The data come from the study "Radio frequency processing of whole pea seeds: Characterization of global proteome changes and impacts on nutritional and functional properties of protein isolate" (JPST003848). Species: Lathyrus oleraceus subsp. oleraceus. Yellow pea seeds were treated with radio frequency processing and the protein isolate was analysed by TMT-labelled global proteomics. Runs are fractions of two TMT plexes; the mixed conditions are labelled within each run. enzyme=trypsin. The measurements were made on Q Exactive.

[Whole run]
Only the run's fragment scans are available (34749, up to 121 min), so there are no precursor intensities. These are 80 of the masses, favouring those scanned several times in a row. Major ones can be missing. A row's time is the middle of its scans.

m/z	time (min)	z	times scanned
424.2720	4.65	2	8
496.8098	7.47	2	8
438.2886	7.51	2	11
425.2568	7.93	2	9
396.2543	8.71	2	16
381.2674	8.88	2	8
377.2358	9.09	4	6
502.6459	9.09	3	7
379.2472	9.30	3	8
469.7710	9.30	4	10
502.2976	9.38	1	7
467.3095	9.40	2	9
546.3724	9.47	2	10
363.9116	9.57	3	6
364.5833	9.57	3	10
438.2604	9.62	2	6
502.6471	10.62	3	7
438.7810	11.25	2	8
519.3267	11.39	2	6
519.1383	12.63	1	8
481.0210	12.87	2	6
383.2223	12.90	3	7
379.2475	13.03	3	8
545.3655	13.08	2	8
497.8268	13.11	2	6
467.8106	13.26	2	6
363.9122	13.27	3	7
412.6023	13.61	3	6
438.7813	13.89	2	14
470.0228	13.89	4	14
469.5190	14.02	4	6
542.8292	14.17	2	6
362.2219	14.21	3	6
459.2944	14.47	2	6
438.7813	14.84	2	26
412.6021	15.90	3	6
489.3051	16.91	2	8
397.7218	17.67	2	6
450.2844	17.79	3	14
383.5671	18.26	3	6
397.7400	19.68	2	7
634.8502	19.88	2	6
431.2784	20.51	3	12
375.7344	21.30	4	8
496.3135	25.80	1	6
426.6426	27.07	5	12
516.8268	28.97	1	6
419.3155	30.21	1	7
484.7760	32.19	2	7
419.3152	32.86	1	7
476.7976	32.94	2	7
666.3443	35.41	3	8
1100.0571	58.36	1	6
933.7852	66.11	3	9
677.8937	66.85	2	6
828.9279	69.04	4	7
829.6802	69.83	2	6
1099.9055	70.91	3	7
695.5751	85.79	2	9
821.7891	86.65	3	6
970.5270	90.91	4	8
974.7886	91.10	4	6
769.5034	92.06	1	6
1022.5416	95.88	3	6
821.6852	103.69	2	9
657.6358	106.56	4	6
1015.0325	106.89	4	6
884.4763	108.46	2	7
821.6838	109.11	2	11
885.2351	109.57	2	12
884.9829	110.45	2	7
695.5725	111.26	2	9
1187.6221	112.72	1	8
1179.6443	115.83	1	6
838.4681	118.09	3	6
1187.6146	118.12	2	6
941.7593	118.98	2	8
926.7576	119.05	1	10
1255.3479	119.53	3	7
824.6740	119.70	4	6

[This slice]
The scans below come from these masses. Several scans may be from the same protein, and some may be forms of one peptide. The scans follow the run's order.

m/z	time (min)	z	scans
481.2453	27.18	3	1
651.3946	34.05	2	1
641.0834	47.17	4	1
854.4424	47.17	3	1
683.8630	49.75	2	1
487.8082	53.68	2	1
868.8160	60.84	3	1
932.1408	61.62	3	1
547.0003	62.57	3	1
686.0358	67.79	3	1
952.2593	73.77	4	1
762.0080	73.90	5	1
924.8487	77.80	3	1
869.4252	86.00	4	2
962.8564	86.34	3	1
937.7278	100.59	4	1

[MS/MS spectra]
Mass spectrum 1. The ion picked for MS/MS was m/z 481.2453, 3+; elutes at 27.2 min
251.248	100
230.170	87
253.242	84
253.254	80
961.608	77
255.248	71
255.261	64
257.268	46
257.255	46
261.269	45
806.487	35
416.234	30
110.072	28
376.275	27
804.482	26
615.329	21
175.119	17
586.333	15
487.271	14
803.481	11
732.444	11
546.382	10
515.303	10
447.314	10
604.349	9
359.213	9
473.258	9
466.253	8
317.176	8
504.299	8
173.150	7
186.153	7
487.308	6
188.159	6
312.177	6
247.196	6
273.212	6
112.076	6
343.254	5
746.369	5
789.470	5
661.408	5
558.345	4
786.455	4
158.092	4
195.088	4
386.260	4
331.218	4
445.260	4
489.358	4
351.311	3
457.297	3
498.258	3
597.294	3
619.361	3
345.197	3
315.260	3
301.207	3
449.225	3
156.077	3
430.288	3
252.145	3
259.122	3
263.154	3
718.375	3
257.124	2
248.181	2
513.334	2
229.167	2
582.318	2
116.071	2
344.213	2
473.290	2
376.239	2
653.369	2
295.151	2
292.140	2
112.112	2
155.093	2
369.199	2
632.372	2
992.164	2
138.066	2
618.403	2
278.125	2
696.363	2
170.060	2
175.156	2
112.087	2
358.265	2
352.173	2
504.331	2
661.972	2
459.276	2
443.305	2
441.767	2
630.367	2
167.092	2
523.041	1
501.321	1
First choice: (tmt)-EQQMVMPGHR [fairly high]
Fragment assignments:
mz,ion
110.072,immonium H
112.087,immonium R-NH3
158.092,y1-NH3
175.119,y1
230.170,whole tag
295.151,y2-NH3
312.177,y2
331.218,a1
352.173,y3-NH3
359.213,b1
369.199,y3
449.225,y4-NH3
459.276,a2
466.253,y4
487.271,b2
597.294,y5
615.329,b3
696.363,y6
718.375,a4
746.369,b4

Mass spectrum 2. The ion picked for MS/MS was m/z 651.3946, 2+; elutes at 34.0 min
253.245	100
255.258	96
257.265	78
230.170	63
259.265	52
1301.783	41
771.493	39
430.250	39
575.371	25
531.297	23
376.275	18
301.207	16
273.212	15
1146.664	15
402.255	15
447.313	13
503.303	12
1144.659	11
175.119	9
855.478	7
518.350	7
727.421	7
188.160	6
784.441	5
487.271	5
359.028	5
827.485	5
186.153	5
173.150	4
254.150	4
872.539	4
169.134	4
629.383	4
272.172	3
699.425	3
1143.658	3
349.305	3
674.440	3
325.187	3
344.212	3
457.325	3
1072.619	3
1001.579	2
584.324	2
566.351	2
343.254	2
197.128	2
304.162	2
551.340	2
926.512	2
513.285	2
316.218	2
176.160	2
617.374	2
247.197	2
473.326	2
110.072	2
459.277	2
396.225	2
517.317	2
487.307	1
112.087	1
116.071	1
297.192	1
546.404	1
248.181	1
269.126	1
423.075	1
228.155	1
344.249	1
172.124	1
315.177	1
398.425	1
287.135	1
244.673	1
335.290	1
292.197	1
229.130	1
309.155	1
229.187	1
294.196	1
First choice: (tmt)-AETPVGAAK(tmt) [high]
Fragment assignments:
mz,ion
230.170,whole tag
254.150,int(PVG)
273.212,a1
301.207,b1
325.187,int(PVGA)
376.275,y1
396.225,int(PVGAA)
402.255,a2
430.250,b2
447.313,y2
503.303,a3
513.285,b3-H2O
518.350,y3
531.297,b3
575.371,y4
674.440,y5
699.425,a5
727.421,b5
771.493,y6
784.441,b6
827.485,a7
855.478,b7
872.539,y7
926.512,b8
1001.579,y8
1301.783,parent

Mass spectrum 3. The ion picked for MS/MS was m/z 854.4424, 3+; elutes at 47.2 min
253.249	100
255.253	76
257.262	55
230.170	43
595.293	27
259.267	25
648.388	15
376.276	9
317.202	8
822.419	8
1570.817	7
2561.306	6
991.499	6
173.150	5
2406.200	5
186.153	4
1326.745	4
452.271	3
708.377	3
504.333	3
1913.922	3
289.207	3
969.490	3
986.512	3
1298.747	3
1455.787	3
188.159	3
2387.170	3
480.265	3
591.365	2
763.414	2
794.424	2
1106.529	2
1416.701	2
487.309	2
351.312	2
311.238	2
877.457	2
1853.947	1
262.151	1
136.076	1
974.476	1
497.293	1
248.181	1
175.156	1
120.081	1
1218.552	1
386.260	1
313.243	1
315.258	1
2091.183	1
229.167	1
First choice: (tmt)-SYDLNFK(tmt)EDNNDGSQK(tmt) [high]
Fragment assignments:
mz,ion
120.081,immonium F
136.076,immonium Y
230.170,whole tag
289.207,a1
317.202,b1
376.276,y1
452.271,a2
480.265,b2
487.309,y2-NH3
504.333,y2
591.365,y3
595.293,b3
648.388,y4
708.377,b4
763.414,y5
794.424,a5
822.419,b5
877.457,y6
969.490,b6
974.476,y7-NH3
991.499,y7
1106.529,y8
1218.552,y9-NH3
1298.747,a7
1326.745,b7
1455.787,b8
1570.817,b9
1853.947,y12
1913.922,b12
2561.306,parent

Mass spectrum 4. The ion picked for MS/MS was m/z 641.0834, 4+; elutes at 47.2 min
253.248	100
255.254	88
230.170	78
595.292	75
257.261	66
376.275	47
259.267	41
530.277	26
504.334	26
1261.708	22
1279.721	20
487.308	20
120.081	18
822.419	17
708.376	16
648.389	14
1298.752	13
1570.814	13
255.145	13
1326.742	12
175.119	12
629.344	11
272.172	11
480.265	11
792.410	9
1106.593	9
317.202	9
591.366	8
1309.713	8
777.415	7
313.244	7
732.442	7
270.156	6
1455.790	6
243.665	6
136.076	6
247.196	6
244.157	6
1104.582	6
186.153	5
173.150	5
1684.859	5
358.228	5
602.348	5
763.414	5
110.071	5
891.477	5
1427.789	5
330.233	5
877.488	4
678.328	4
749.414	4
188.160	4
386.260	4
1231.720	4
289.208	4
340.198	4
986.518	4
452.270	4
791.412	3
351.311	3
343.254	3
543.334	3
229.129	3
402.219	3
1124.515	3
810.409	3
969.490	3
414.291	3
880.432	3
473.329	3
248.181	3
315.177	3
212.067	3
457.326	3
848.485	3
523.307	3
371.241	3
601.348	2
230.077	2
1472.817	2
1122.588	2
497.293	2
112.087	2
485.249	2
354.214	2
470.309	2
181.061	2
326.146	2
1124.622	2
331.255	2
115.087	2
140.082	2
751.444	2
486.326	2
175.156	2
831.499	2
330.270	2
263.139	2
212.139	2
The same neutral mass as scan 3, at another charge and at about the same time. Recurring here: that scan's b7, b8, b9, y1, y2, y3, y4 and y5.
First choice: (tmt)-SYDLNFK(tmt)EDNNDGSQK(tmt) [high]
Fragment assignments:
mz,ion
120.081,immonium F
136.076,immonium Y
230.170,whole tag
244.157,y2-NH3(2+)
289.208,a1
317.202,b1
376.275,y1
452.270,a2
480.265,b2
486.326,y2-H2O
487.308,y2-NH3
504.334,y2
591.366,y3
595.292,b3
648.389,y4
708.376,b4
763.414,y5
822.419,b5
969.490,b6
1298.752,a7
1309.713,b7-NH3
1326.742,b7
1427.789,a8
1455.790,b8
1570.814,b9
1684.859,b10

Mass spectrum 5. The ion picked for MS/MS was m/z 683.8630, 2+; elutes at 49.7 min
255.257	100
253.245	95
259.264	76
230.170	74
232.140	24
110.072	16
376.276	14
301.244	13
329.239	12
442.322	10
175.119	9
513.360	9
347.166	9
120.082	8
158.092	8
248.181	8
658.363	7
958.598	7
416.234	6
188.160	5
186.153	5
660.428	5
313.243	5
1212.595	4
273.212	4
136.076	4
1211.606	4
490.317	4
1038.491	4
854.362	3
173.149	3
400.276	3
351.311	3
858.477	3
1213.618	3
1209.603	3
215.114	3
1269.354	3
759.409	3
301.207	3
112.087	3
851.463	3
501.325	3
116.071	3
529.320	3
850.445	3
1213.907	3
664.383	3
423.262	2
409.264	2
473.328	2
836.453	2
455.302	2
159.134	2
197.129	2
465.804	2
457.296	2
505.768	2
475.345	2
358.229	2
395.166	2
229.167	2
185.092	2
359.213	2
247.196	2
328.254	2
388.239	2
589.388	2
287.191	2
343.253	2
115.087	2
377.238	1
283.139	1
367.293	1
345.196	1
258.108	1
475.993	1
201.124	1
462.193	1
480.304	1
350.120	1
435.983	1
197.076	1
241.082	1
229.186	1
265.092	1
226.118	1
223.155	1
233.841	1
First choice: (tmt)-VLAFTGSDDGR [high]
Fragment assignments:
mz,ion
112.087,immonium R-NH3
120.082,immonium F
158.092,y1-NH3
175.119,y1
215.114,y2-NH3
230.170,whole tag
232.140,y2
301.244,a1
329.239,b1
347.166,y3
442.322,b2
462.193,y4
513.360,b3
660.428,b4
854.362,y8
1038.491,y10

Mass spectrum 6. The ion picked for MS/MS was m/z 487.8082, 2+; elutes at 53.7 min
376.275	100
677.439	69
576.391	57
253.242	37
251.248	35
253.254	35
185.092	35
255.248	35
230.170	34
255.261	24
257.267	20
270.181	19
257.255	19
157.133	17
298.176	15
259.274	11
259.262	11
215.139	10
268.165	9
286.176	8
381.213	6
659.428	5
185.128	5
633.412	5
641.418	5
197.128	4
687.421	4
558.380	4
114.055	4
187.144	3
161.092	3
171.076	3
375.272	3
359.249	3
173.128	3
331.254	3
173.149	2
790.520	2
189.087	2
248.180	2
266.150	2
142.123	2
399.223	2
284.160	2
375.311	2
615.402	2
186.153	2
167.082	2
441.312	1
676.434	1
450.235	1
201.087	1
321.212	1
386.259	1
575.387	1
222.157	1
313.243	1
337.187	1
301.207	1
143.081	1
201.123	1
First choice: (ac)-AAITSIK(tmt) [high]
Fragment assignments:
mz,ion
114.055,b1
157.133,int(AI-CO)
161.092,int(TS-CO)
167.082,b2-H2O
171.076,int(TS-H2O)
173.128,int(SI-CO)
185.092,b2
185.128,int(AI)
187.144,int(IT-CO)
189.087,int(TS)
197.128,int(IT-H2O)
201.123,int(SI)
215.139,int(IT)
230.170,whole tag
268.165,int(AIT-H2O)
270.181,a3
286.176,int(AIT)
298.176,b3
359.249,y1-NH3
376.275,y1
381.213,b4-H2O
399.223,b4
558.380,y3-H2O
576.391,y3
659.428,y4-H2O
677.439,y4
790.520,y5

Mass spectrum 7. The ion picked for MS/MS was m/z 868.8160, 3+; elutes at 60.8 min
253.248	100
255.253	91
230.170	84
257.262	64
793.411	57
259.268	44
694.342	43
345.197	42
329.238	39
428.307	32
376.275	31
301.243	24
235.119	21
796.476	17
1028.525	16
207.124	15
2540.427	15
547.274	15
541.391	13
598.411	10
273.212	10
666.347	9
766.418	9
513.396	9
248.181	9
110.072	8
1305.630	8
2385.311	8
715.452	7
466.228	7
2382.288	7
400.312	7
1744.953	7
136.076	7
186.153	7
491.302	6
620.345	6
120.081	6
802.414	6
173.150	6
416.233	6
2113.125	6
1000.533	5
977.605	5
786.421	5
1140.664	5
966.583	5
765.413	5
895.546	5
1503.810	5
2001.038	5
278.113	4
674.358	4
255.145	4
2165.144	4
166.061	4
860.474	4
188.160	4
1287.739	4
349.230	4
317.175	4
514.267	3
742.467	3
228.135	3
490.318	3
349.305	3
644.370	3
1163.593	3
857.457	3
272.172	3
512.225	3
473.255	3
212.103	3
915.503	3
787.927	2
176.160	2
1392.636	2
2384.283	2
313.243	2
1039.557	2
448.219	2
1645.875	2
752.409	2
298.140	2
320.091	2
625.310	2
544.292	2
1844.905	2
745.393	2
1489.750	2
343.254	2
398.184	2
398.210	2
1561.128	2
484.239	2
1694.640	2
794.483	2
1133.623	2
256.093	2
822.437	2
First choice: (tmt)-VVIGM(ox)DVAASEFYK(tmt)EDK(tmt) [high]
Fragment assignments:
mz,ion
120.081,immonium F
136.076,immonium Y
230.170,whole tag
301.243,a1
320.091,int(GM(ox)D)
329.238,b1
376.275,y1
400.312,a2
428.307,b2
491.302,y2
513.396,a3
541.391,b3
598.411,b4
620.345,y3
644.370,y6(2+)
752.409,y8(2+)
787.927,y9(2+)
796.476,b6-CH4SO
860.474,b6
895.546,b7-CH4SO
966.583,b8-CH4SO
977.605,y4
1140.664,y5
1287.739,y6
1503.810,y8
1645.875,y10
1744.953,y11
2113.125,y15-CH4SO
2165.144,b16-CH4SO

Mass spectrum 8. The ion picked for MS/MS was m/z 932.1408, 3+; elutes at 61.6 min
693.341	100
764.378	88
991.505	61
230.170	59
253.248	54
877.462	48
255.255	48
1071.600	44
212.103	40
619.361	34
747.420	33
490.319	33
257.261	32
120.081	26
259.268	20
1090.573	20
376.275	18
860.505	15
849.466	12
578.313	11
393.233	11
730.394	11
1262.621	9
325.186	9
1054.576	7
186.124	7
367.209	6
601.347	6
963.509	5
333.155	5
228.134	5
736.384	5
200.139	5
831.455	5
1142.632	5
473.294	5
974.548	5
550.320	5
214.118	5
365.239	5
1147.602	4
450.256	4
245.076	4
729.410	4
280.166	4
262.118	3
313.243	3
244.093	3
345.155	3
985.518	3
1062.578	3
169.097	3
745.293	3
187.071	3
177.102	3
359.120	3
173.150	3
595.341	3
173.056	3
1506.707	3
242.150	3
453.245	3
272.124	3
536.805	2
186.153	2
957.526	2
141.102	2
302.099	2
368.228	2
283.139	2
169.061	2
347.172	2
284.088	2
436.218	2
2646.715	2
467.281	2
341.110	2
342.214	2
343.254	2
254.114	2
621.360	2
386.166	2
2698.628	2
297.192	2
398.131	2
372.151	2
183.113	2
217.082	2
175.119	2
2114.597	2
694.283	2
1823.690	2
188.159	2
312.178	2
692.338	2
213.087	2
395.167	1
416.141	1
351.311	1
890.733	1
First choice: (tmt)-YGQDAINVGDEGGFAPNIQENK(tmt) [high]
Fragment assignments:
mz,ion
120.081,immonium F
141.102,int(AP-CO)
169.097,int(AP)
173.056,int(GD)
186.124,int(NV-CO)
187.071,int(DA)
200.139,int(IN-CO)
212.103,int(PN)
214.118,int(NV)
217.082,int(DE-CO)
228.134,int(IN)
230.170,whole tag
242.150,int(IQ)
244.093,int(QD)
245.076,int(DE)
262.118,int(GGF)
272.124,int(VGD)
283.139,int(APN)
284.088,int(GDE-H2O)
302.099,int(GDE)
325.186,int(PNI)
333.155,int(GGFA)
359.120,int(GDEG)
365.239,a1
372.151,int(QEN)
376.275,y1
386.166,int(NVGD)
393.233,b1
450.256,b2
453.245,int(PNIQ)
473.294,y2-NH3
490.319,y2
550.320,a3
578.313,b3
601.347,y3-H2O
619.361,y3
693.341,b4
729.410,y4-H2O
730.394,y4-NH3
736.384,a5
747.420,y4
764.378,b5
849.466,a6
860.505,y5
877.462,b6
957.526,y6-NH3
963.509,a7
974.548,y6
991.505,b7
1054.576,y7-NH3
1062.578,a8
1071.600,y7
1090.573,b8
1142.632,y8
1147.602,b9
1262.621,b10

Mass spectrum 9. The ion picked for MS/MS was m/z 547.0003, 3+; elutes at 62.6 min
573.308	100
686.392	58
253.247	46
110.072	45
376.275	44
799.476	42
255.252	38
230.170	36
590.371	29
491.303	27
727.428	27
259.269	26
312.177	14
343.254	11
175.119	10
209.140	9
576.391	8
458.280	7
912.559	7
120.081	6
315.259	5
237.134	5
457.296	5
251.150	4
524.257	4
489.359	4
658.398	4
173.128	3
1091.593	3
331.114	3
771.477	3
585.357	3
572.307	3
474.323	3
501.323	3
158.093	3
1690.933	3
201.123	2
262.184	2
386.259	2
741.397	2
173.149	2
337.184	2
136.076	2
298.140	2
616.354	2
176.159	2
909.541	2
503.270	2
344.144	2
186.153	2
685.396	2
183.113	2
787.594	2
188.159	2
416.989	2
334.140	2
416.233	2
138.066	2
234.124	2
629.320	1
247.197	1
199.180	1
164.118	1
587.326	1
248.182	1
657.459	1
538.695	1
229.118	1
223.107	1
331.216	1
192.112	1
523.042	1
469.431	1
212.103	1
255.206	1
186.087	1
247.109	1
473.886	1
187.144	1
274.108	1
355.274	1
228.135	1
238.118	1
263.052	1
First choice: (tmt)-IDDIIIHVDK(tmt) [high]
Fragment assignments:
mz,ion
110.072,immonium H
201.123,int(DI-CO)
209.140,int(HV-CO)
229.118,int(DI)
230.170,whole tag
237.134,int(HV)
251.150,int(IH)
315.259,a1
343.254,b1
344.144,int(DDI)
376.275,y1
458.280,b2
491.303,y2
573.308,b3
590.371,y3
658.398,a4
686.392,b4
727.428,y4
771.477,a5
799.476,b5
912.559,b6

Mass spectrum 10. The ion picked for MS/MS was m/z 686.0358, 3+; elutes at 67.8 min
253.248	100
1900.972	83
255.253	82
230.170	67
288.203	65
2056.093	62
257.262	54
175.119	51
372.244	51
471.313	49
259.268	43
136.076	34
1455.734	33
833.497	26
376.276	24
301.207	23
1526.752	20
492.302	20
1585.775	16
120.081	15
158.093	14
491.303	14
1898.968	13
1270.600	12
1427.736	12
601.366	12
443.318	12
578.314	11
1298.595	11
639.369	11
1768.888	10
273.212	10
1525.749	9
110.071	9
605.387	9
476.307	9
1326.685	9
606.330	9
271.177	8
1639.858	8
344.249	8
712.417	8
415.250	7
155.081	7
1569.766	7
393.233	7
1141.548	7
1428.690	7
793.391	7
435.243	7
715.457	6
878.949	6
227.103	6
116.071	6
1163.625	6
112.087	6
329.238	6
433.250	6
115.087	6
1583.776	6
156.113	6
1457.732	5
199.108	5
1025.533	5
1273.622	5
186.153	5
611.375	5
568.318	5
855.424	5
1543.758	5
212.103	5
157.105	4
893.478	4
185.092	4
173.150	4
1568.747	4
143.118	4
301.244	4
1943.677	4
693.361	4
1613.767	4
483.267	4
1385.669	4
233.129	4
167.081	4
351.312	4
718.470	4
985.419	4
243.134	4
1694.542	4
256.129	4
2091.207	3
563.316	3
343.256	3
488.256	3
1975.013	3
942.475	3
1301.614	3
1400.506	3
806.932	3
First choice: no reliable match

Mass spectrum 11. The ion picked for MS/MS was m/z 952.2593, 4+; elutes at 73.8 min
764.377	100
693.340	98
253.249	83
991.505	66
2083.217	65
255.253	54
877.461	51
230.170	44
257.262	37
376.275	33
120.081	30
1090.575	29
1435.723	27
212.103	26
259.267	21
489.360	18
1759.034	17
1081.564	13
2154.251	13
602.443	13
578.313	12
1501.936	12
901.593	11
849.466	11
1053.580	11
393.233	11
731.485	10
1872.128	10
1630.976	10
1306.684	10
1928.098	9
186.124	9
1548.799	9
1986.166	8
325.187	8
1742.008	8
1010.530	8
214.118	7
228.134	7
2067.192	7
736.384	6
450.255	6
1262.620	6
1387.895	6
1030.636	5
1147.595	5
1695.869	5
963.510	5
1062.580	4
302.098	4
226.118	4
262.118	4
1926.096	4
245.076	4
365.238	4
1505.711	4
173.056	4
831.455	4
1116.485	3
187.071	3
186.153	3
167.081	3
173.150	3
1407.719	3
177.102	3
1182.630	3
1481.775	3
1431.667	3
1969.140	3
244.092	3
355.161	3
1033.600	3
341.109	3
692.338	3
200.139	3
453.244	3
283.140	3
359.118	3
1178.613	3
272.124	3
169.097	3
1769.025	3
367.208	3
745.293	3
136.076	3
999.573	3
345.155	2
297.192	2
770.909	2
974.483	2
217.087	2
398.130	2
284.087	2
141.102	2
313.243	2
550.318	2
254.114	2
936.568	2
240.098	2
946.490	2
Against scan 8, the neutral mass is about 1011.61 Da heavier. Recurring here: that scan's b4, b5, b6, b7, b8, b9, b10 and y1. Shifted by that mass: scan 8's y2 to 1501.936 (y9 here), y3 to 1630.976 (y10 here), y4 to 1759.034 (y11 here), y5 to 1872.128 (y12 here), y6 to 1986.166 (y13 here).
First choice: (tmt)-YGQDAINVGDEGGFAPNIQENK(tmt)EGLELLK(tmt) [high]
Fragment assignments:
mz,ion
120.081,immonium F
136.076,immonium Y
141.102,int(AP-CO)
169.097,int(AP)
173.056,int(GD)
186.124,int(NV-CO)
187.071,int(DA)
200.139,int(IN-CO)
212.103,int(PN)
214.118,int(NV)
228.134,int(IN)
230.170,whole tag
244.092,int(QD)
245.076,int(DE)
262.118,int(GGF)
272.124,int(VGD)
283.140,int(APN)
284.087,int(GDE-H2O)
302.098,int(GDE)
325.187,int(PNI)
359.118,int(GDEG)
365.238,a1
376.275,y1
393.233,b1
450.255,b2
453.244,int(PNIQ)
489.360,y2
550.318,a3
578.313,b3
602.443,y3
693.340,b4
731.485,y4
736.384,a5
764.377,b5
849.466,a6
877.461,b6
901.593,y6
936.568,y12(2+)
963.510,a7
974.483,b7-NH3
991.505,b7
1030.636,y7
1033.600,y14-NH3(2+)
1062.580,a8
1090.575,b8
1147.595,b9
1262.620,b10
1387.895,y8
1431.667,b12-NH3
1501.936,y9
1505.711,b13
1630.976,y10
1742.008,y11-NH3
1759.034,y11
1872.128,y12
1969.140,y13-NH3
1986.166,y13
2083.217,y14
2154.251,y15

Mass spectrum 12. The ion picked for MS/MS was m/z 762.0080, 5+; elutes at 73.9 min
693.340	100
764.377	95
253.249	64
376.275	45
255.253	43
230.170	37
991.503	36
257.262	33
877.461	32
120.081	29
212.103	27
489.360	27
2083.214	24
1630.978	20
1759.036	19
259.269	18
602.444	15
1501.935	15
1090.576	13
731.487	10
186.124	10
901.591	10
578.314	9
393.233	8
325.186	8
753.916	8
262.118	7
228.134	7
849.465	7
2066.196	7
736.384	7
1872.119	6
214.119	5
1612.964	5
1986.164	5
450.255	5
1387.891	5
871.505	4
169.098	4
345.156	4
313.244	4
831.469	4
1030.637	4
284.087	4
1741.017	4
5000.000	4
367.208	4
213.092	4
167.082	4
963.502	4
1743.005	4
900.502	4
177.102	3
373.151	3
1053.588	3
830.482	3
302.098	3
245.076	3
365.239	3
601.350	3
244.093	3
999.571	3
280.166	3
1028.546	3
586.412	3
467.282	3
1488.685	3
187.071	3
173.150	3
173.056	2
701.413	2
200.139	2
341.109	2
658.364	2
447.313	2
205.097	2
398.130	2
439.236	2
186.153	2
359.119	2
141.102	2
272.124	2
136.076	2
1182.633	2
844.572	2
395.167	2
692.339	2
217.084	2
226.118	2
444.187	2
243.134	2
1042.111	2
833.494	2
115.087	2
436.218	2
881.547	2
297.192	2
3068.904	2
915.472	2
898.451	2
The same neutral mass as scan 11, at another charge and at about the same time. The peaks in common include that scan's y7, y8, y9, y10, y11, y12, y13 and y14.
First choice: (tmt)-YGQDAINVGDEGGFAPNIQENK(tmt)EGLELLK(tmt) [high]
Fragment assignments:
mz,ion
120.081,immonium F
136.076,immonium Y
141.102,int(AP-CO)
169.098,int(AP)
173.056,int(GD)
177.102,int(GF-CO)
186.124,int(NV-CO)
187.071,int(DA)
200.139,int(IN-CO)
205.097,int(GF)
212.103,int(PN)
214.119,int(NV)
228.134,int(IN)
230.170,whole tag
243.134,int(LE)
244.093,int(QD)
245.076,int(DE)
262.118,int(GGF)
272.124,int(VGD)
284.087,int(GDE-H2O)
302.098,int(GDE)
325.186,int(PNI)
359.119,int(GDEG)
365.239,a1
376.275,y1
393.233,b1
450.255,b2
489.360,y2
578.314,b3
601.350,int(ENK(tmt))
602.444,y3
693.340,b4
731.487,y4
736.384,a5
764.377,b5
844.572,y5
849.465,a6
871.505,y11-NH3(2+)
877.461,b6
901.591,y6
991.503,b7
1030.637,y7
1042.111,y14(2+)
1090.576,b8
1387.891,y8
1488.685,b13-NH3
1501.935,y9
1612.964,y10-H2O
1630.978,y10
1741.017,y11-H2O
1759.036,y11
1872.119,y12
1986.164,y13
2066.196,y14-NH3
2083.214,y14

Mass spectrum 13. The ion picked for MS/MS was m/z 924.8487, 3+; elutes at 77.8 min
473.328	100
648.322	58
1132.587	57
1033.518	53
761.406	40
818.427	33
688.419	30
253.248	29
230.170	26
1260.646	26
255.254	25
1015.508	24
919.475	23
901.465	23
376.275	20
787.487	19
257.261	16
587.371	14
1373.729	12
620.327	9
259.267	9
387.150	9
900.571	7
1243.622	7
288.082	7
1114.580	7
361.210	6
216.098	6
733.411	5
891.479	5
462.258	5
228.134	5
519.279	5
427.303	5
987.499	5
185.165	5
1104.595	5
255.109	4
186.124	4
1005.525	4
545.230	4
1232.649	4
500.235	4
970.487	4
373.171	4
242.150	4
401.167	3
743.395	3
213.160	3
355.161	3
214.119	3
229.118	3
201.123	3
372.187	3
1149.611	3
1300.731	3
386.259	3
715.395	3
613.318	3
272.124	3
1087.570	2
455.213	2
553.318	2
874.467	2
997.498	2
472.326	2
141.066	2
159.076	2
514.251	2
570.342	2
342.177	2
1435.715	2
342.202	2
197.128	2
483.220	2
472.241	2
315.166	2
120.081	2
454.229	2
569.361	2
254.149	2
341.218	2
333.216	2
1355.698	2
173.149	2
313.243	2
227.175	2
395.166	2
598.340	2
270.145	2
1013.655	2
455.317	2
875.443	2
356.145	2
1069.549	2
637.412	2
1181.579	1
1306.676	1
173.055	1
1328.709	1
First choice: (tmt)-MTGEIGTNVQIVGDDLLVTNPK(tmt) [high]
Fragment assignments:
mz,ion
141.066,int(TG-H2O)
159.076,int(TG)
173.055,int(GD)
185.165,int(IV-CO)
186.124,int(NV-CO)
201.123,int(VT)
213.160,int(IV)
214.119,int(NV)
216.098,int(TN)
227.175,int(LL)
228.134,int(VQ)
229.118,int(DL)
230.170,whole tag
242.150,int(QI)
272.124,int(VGD)
288.082,int(GDD)
315.166,int(TNV)
333.216,a1
341.218,int(VQI)
342.177,int(NVQ)
342.202,int(DLL)
361.210,b1
372.187,int(GTNV)
376.275,y1
387.150,int(VGDD)
401.167,int(GDDL)
455.317,y2-H2O
462.258,b2
473.328,y2
519.279,b3
569.361,y3-H2O
570.342,y3-NH3
587.371,y3
620.327,a4
648.322,b4
688.419,y4
733.411,a5
743.395,b5-H2O
761.406,b5
787.487,y5
818.427,b6
891.479,a7
900.571,y6
901.465,b7-H2O
919.475,b7
1005.525,a8
1013.655,y7
1015.508,b8-H2O
1033.518,b8
1104.595,a9
1114.580,b9-H2O
1132.587,b9
1232.649,a10
1243.622,b10-NH3
1260.646,b10
1300.731,y10
1373.729,b11

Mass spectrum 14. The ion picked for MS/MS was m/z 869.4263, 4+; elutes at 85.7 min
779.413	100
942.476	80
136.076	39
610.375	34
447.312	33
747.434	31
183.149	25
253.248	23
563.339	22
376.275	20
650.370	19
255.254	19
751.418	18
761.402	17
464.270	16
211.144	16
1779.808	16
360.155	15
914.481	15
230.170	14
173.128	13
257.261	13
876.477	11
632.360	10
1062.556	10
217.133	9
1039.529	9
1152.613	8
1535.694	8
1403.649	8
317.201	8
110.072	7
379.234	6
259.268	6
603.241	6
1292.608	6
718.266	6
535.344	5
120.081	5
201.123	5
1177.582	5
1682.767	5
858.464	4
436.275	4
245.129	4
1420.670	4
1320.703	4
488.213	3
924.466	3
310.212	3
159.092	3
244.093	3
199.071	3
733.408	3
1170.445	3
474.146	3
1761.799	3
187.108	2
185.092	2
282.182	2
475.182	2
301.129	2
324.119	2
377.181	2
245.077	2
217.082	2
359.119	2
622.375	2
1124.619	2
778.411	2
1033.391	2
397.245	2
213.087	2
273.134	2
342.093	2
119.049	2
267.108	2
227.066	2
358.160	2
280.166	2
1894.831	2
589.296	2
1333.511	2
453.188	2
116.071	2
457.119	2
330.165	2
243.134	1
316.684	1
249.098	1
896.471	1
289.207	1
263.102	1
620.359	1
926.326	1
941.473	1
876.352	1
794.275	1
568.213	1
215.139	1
First choice: (tmt)-SFVSEYPIVSIEDPFDQDDWEHYAK(tmt) [high]
Fragment assignments:
mz,ion
110.072,immonium H
120.081,immonium F
136.076,immonium Y
159.092,immonium W
173.128,int(SI-CO)
183.149,int(PI-CO)
185.092,int(DP-CO)
187.108,int(VS)
199.071,int(SE-H2O)
201.123,int(SI)
211.144,int(PI)
213.087,int(DP)
215.139,int(IE-CO)
217.082,int(SE)
217.133,int(PF-CO)
227.066,int(ED-H2O)
230.170,whole tag
243.134,int(IE)
244.093,int(DQ)
245.077,int(ED)
245.129,int(PF)
249.098,int(EH-H2O)
263.102,int(FD)
267.108,int(EH)
273.134,int(HY-CO)
289.207,a1
301.129,int(HY)
310.212,int(PIV)
317.201,b1
330.165,int(SIE)
358.160,int(IED)
359.119,int(DQD)
360.155,int(DPF)
376.275,y1
397.245,int(PIVS)
436.275,a2
447.312,y2
453.188,int(WEH)
464.270,b2
474.146,int(DQDD)
475.182,int(DPFD)
488.213,int(PFDQ)
535.344,a3
563.339,b3
568.213,int(DWEH)
589.296,y7(2+)
603.241,int(PFDQD)
610.375,y3
622.375,a4
632.360,b4-H2O
650.370,b4
718.266,int(PFDQDD)
747.434,y4
751.418,a5
761.402,b5-H2O
779.413,b5
858.464,y5-H2O
876.477,y5
914.481,a6
924.466,b6-H2O
942.476,b6
1039.529,b7
1062.556,y6
1124.619,a8
1152.613,b8
1177.582,y7
1292.608,y8
1320.703,b10-H2O
1403.649,y9-NH3
1420.670,y9
1535.694,y10
1682.767,y11
1761.799,y12-H2O
1779.808,y12
1894.831,y13

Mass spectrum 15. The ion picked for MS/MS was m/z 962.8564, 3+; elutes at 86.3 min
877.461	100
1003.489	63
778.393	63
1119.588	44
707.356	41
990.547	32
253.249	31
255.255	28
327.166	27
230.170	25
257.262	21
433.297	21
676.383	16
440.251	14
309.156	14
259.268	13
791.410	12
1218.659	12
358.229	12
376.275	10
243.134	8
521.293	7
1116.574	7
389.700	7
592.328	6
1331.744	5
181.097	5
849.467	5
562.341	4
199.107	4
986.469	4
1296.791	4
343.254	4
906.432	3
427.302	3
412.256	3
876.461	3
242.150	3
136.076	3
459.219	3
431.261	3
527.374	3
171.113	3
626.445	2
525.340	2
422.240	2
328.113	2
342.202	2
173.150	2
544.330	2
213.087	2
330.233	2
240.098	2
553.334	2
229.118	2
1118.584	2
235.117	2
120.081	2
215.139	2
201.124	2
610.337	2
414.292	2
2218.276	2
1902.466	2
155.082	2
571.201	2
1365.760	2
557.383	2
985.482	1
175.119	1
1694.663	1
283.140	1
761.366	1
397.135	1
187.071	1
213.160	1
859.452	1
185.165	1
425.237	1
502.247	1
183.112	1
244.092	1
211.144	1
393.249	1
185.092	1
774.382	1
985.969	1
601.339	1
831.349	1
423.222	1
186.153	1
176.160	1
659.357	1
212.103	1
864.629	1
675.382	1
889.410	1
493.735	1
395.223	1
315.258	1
First choice: (tmt)-QYADAVIEVLPTQLIPDDNEGK(tmt) [high]
Fragment assignments:
mz,ion
136.076,immonium Y
171.113,int(AV)
181.097,int(PT-H2O)
185.092,int(PD-CO)
185.165,int(VI-CO)
187.071,int(AD)
199.107,int(PT)
201.124,int(EV-CO)
211.144,int(LP)
213.087,int(PD)
213.160,int(VI)
215.139,int(IE-CO)
229.118,int(EV)
230.170,whole tag
242.150,int(QL)
243.134,int(IE)
244.092,int(NE)
309.156,int(PTQ-H2O)
327.166,int(PTQ)
328.113,int(PDD)
330.233,a1
342.202,int(VIE)
358.229,b1
376.275,y1
433.297,y2
440.251,int(LPTQ)
493.735,y7-NH3(2+)
502.247,y7(2+)
521.293,b2
544.330,y3-H2O
553.334,int(PTQLI)
562.341,y3
571.201,int(PDDNE)
592.328,b3
659.357,y4-NH3
676.383,y4
707.356,b4
761.366,b5-NH3
774.382,y5-NH3
778.393,b5
791.410,y5
849.467,a6
859.452,b6-H2O
877.461,b6
889.410,y6-NH3
906.432,y6
985.482,y7-H2O
986.469,y7-NH3
990.547,b7
1003.489,y7
1116.574,y8
1119.588,b8
1218.659,b9
1331.744,b10

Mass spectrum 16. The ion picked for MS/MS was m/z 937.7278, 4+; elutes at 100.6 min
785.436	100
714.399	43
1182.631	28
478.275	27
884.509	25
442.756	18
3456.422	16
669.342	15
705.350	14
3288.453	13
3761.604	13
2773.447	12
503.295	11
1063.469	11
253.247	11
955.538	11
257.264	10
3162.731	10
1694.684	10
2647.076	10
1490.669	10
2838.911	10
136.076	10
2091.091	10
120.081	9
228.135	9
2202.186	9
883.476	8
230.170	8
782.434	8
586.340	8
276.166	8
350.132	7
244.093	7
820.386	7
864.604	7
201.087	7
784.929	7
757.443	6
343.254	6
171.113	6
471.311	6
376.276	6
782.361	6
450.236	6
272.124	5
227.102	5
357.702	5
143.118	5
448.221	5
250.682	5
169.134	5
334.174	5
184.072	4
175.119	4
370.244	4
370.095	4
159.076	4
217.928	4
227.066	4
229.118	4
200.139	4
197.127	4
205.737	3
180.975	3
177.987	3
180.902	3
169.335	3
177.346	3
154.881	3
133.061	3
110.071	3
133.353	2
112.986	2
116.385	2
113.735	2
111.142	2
First choice: (tmt)-LQDAGAVASSAAAEIYGLNILAQDIQDDSDNITR [fairly high]
Fragment assignments:
mz,ion
136.076,immonium Y
143.118,int(AV-CO)
159.076,int(AS)
171.113,int(AV)
175.119,y1
200.139,int(LN-CO)
201.087,int(AE)
228.135,int(LN)
229.118,int(DI)
230.170,whole tag
244.093,int(QD)
272.124,int(AAE)
276.166,y2
334.174,int(IYG)
343.254,b1
448.221,int(YGLN)
471.311,b2
503.295,y4
586.340,b3
705.350,y6
714.399,b5
757.443,a6
785.436,b6
820.386,y7
884.509,b7
955.538,b8
1063.469,y9
1182.631,b11-H2O
1490.669,y13

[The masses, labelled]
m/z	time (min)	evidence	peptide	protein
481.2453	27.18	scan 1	(tmt)-EQQMVMPGHR	Glycylpeptide N-tetradecanoyltransferase (A0A9D4VHG4)
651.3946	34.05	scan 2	(tmt)-AETPVGAAK(tmt)	Phosphoribulokinase (A0A9D4YIG8)
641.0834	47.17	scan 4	(tmt)-SYDLNFK(tmt)EDNNDGSQK(tmt)	phosphopyruvate hydratase (A0A9D4XT24)
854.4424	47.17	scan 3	(tmt)-SYDLNFK(tmt)EDNNDGSQK(tmt)	phosphopyruvate hydratase (A0A9D4XT24)
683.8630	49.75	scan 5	(tmt)-VLAFTGSDDGR	Glycylpeptide N-tetradecanoyltransferase (A0A9D4VHG4)
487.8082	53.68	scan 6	(ac)-AAITSIK(tmt)	phosphopyruvate hydratase (A0A9D4XT24)
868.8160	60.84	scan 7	(tmt)-VVIGM(ox)DVAASEFYK(tmt)EDK(tmt)	phosphopyruvate hydratase (A0A9D4XT24)
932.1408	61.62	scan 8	(tmt)-YGQDAINVGDEGGFAPNIQENK(tmt)	phosphopyruvate hydratase (A0A9D4XT24)
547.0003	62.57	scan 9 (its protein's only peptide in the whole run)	(tmt)-IDDIIIHVDK(tmt)	non-specific serine/threonine protein kinase (A0A9D4XAA1) (rests on one peptide)
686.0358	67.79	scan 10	unlabelled	-
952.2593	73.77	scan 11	(tmt)-YGQDAINVGDEGGFAPNIQENK(tmt)EGLELLK(tmt)	phosphopyruvate hydratase (A0A9D4XT24)
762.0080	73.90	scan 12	(tmt)-YGQDAINVGDEGGFAPNIQENK(tmt)EGLELLK(tmt)	phosphopyruvate hydratase (A0A9D4XT24)
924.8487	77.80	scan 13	(tmt)-MTGEIGTNVQIVGDDLLVTNPK(tmt)	phosphopyruvate hydratase (A0A9D4XT24)
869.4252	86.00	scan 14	(tmt)-SFVSEYPIVSIEDPFDQDDWEHYAK(tmt)	phosphopyruvate hydratase (A0A9D4XT24)
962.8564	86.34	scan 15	(tmt)-QYADAVIEVLPTQLIPDDNEGK(tmt)	Phosphoribulokinase (A0A9D4YIG8)
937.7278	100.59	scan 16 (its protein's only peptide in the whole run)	(tmt)-LQDAGAVASSAAAEIYGLNILAQDIQDDSDNITR	Arogenate dehydratase (A0A9D4VVI0) (rests on one peptide)

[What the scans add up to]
- Scans 1 and 5: 2 peptides of Glycylpeptide N-tetradecanoyltransferase (KIW84_070405, A0A9D4VHG4). These scans cover residues 23-33 and 134-143 of its 524 residues.
- Scans 2 and 15: 2 peptides of Phosphoribulokinase (KIW84_024088, A0A9D4YIG8). These scans cover residues 250-271 and 401-409 of its 410 residues.
- Scans 3, 4, 6, 7, 8, 11, 12, 13 and 14: 7 peptides of phosphopyruvate hydratase (KIW84_031434, A0A9D4XT24). These scans cover residues 2-8, 205-233, 245-277 and 289-335 of its 444 residues.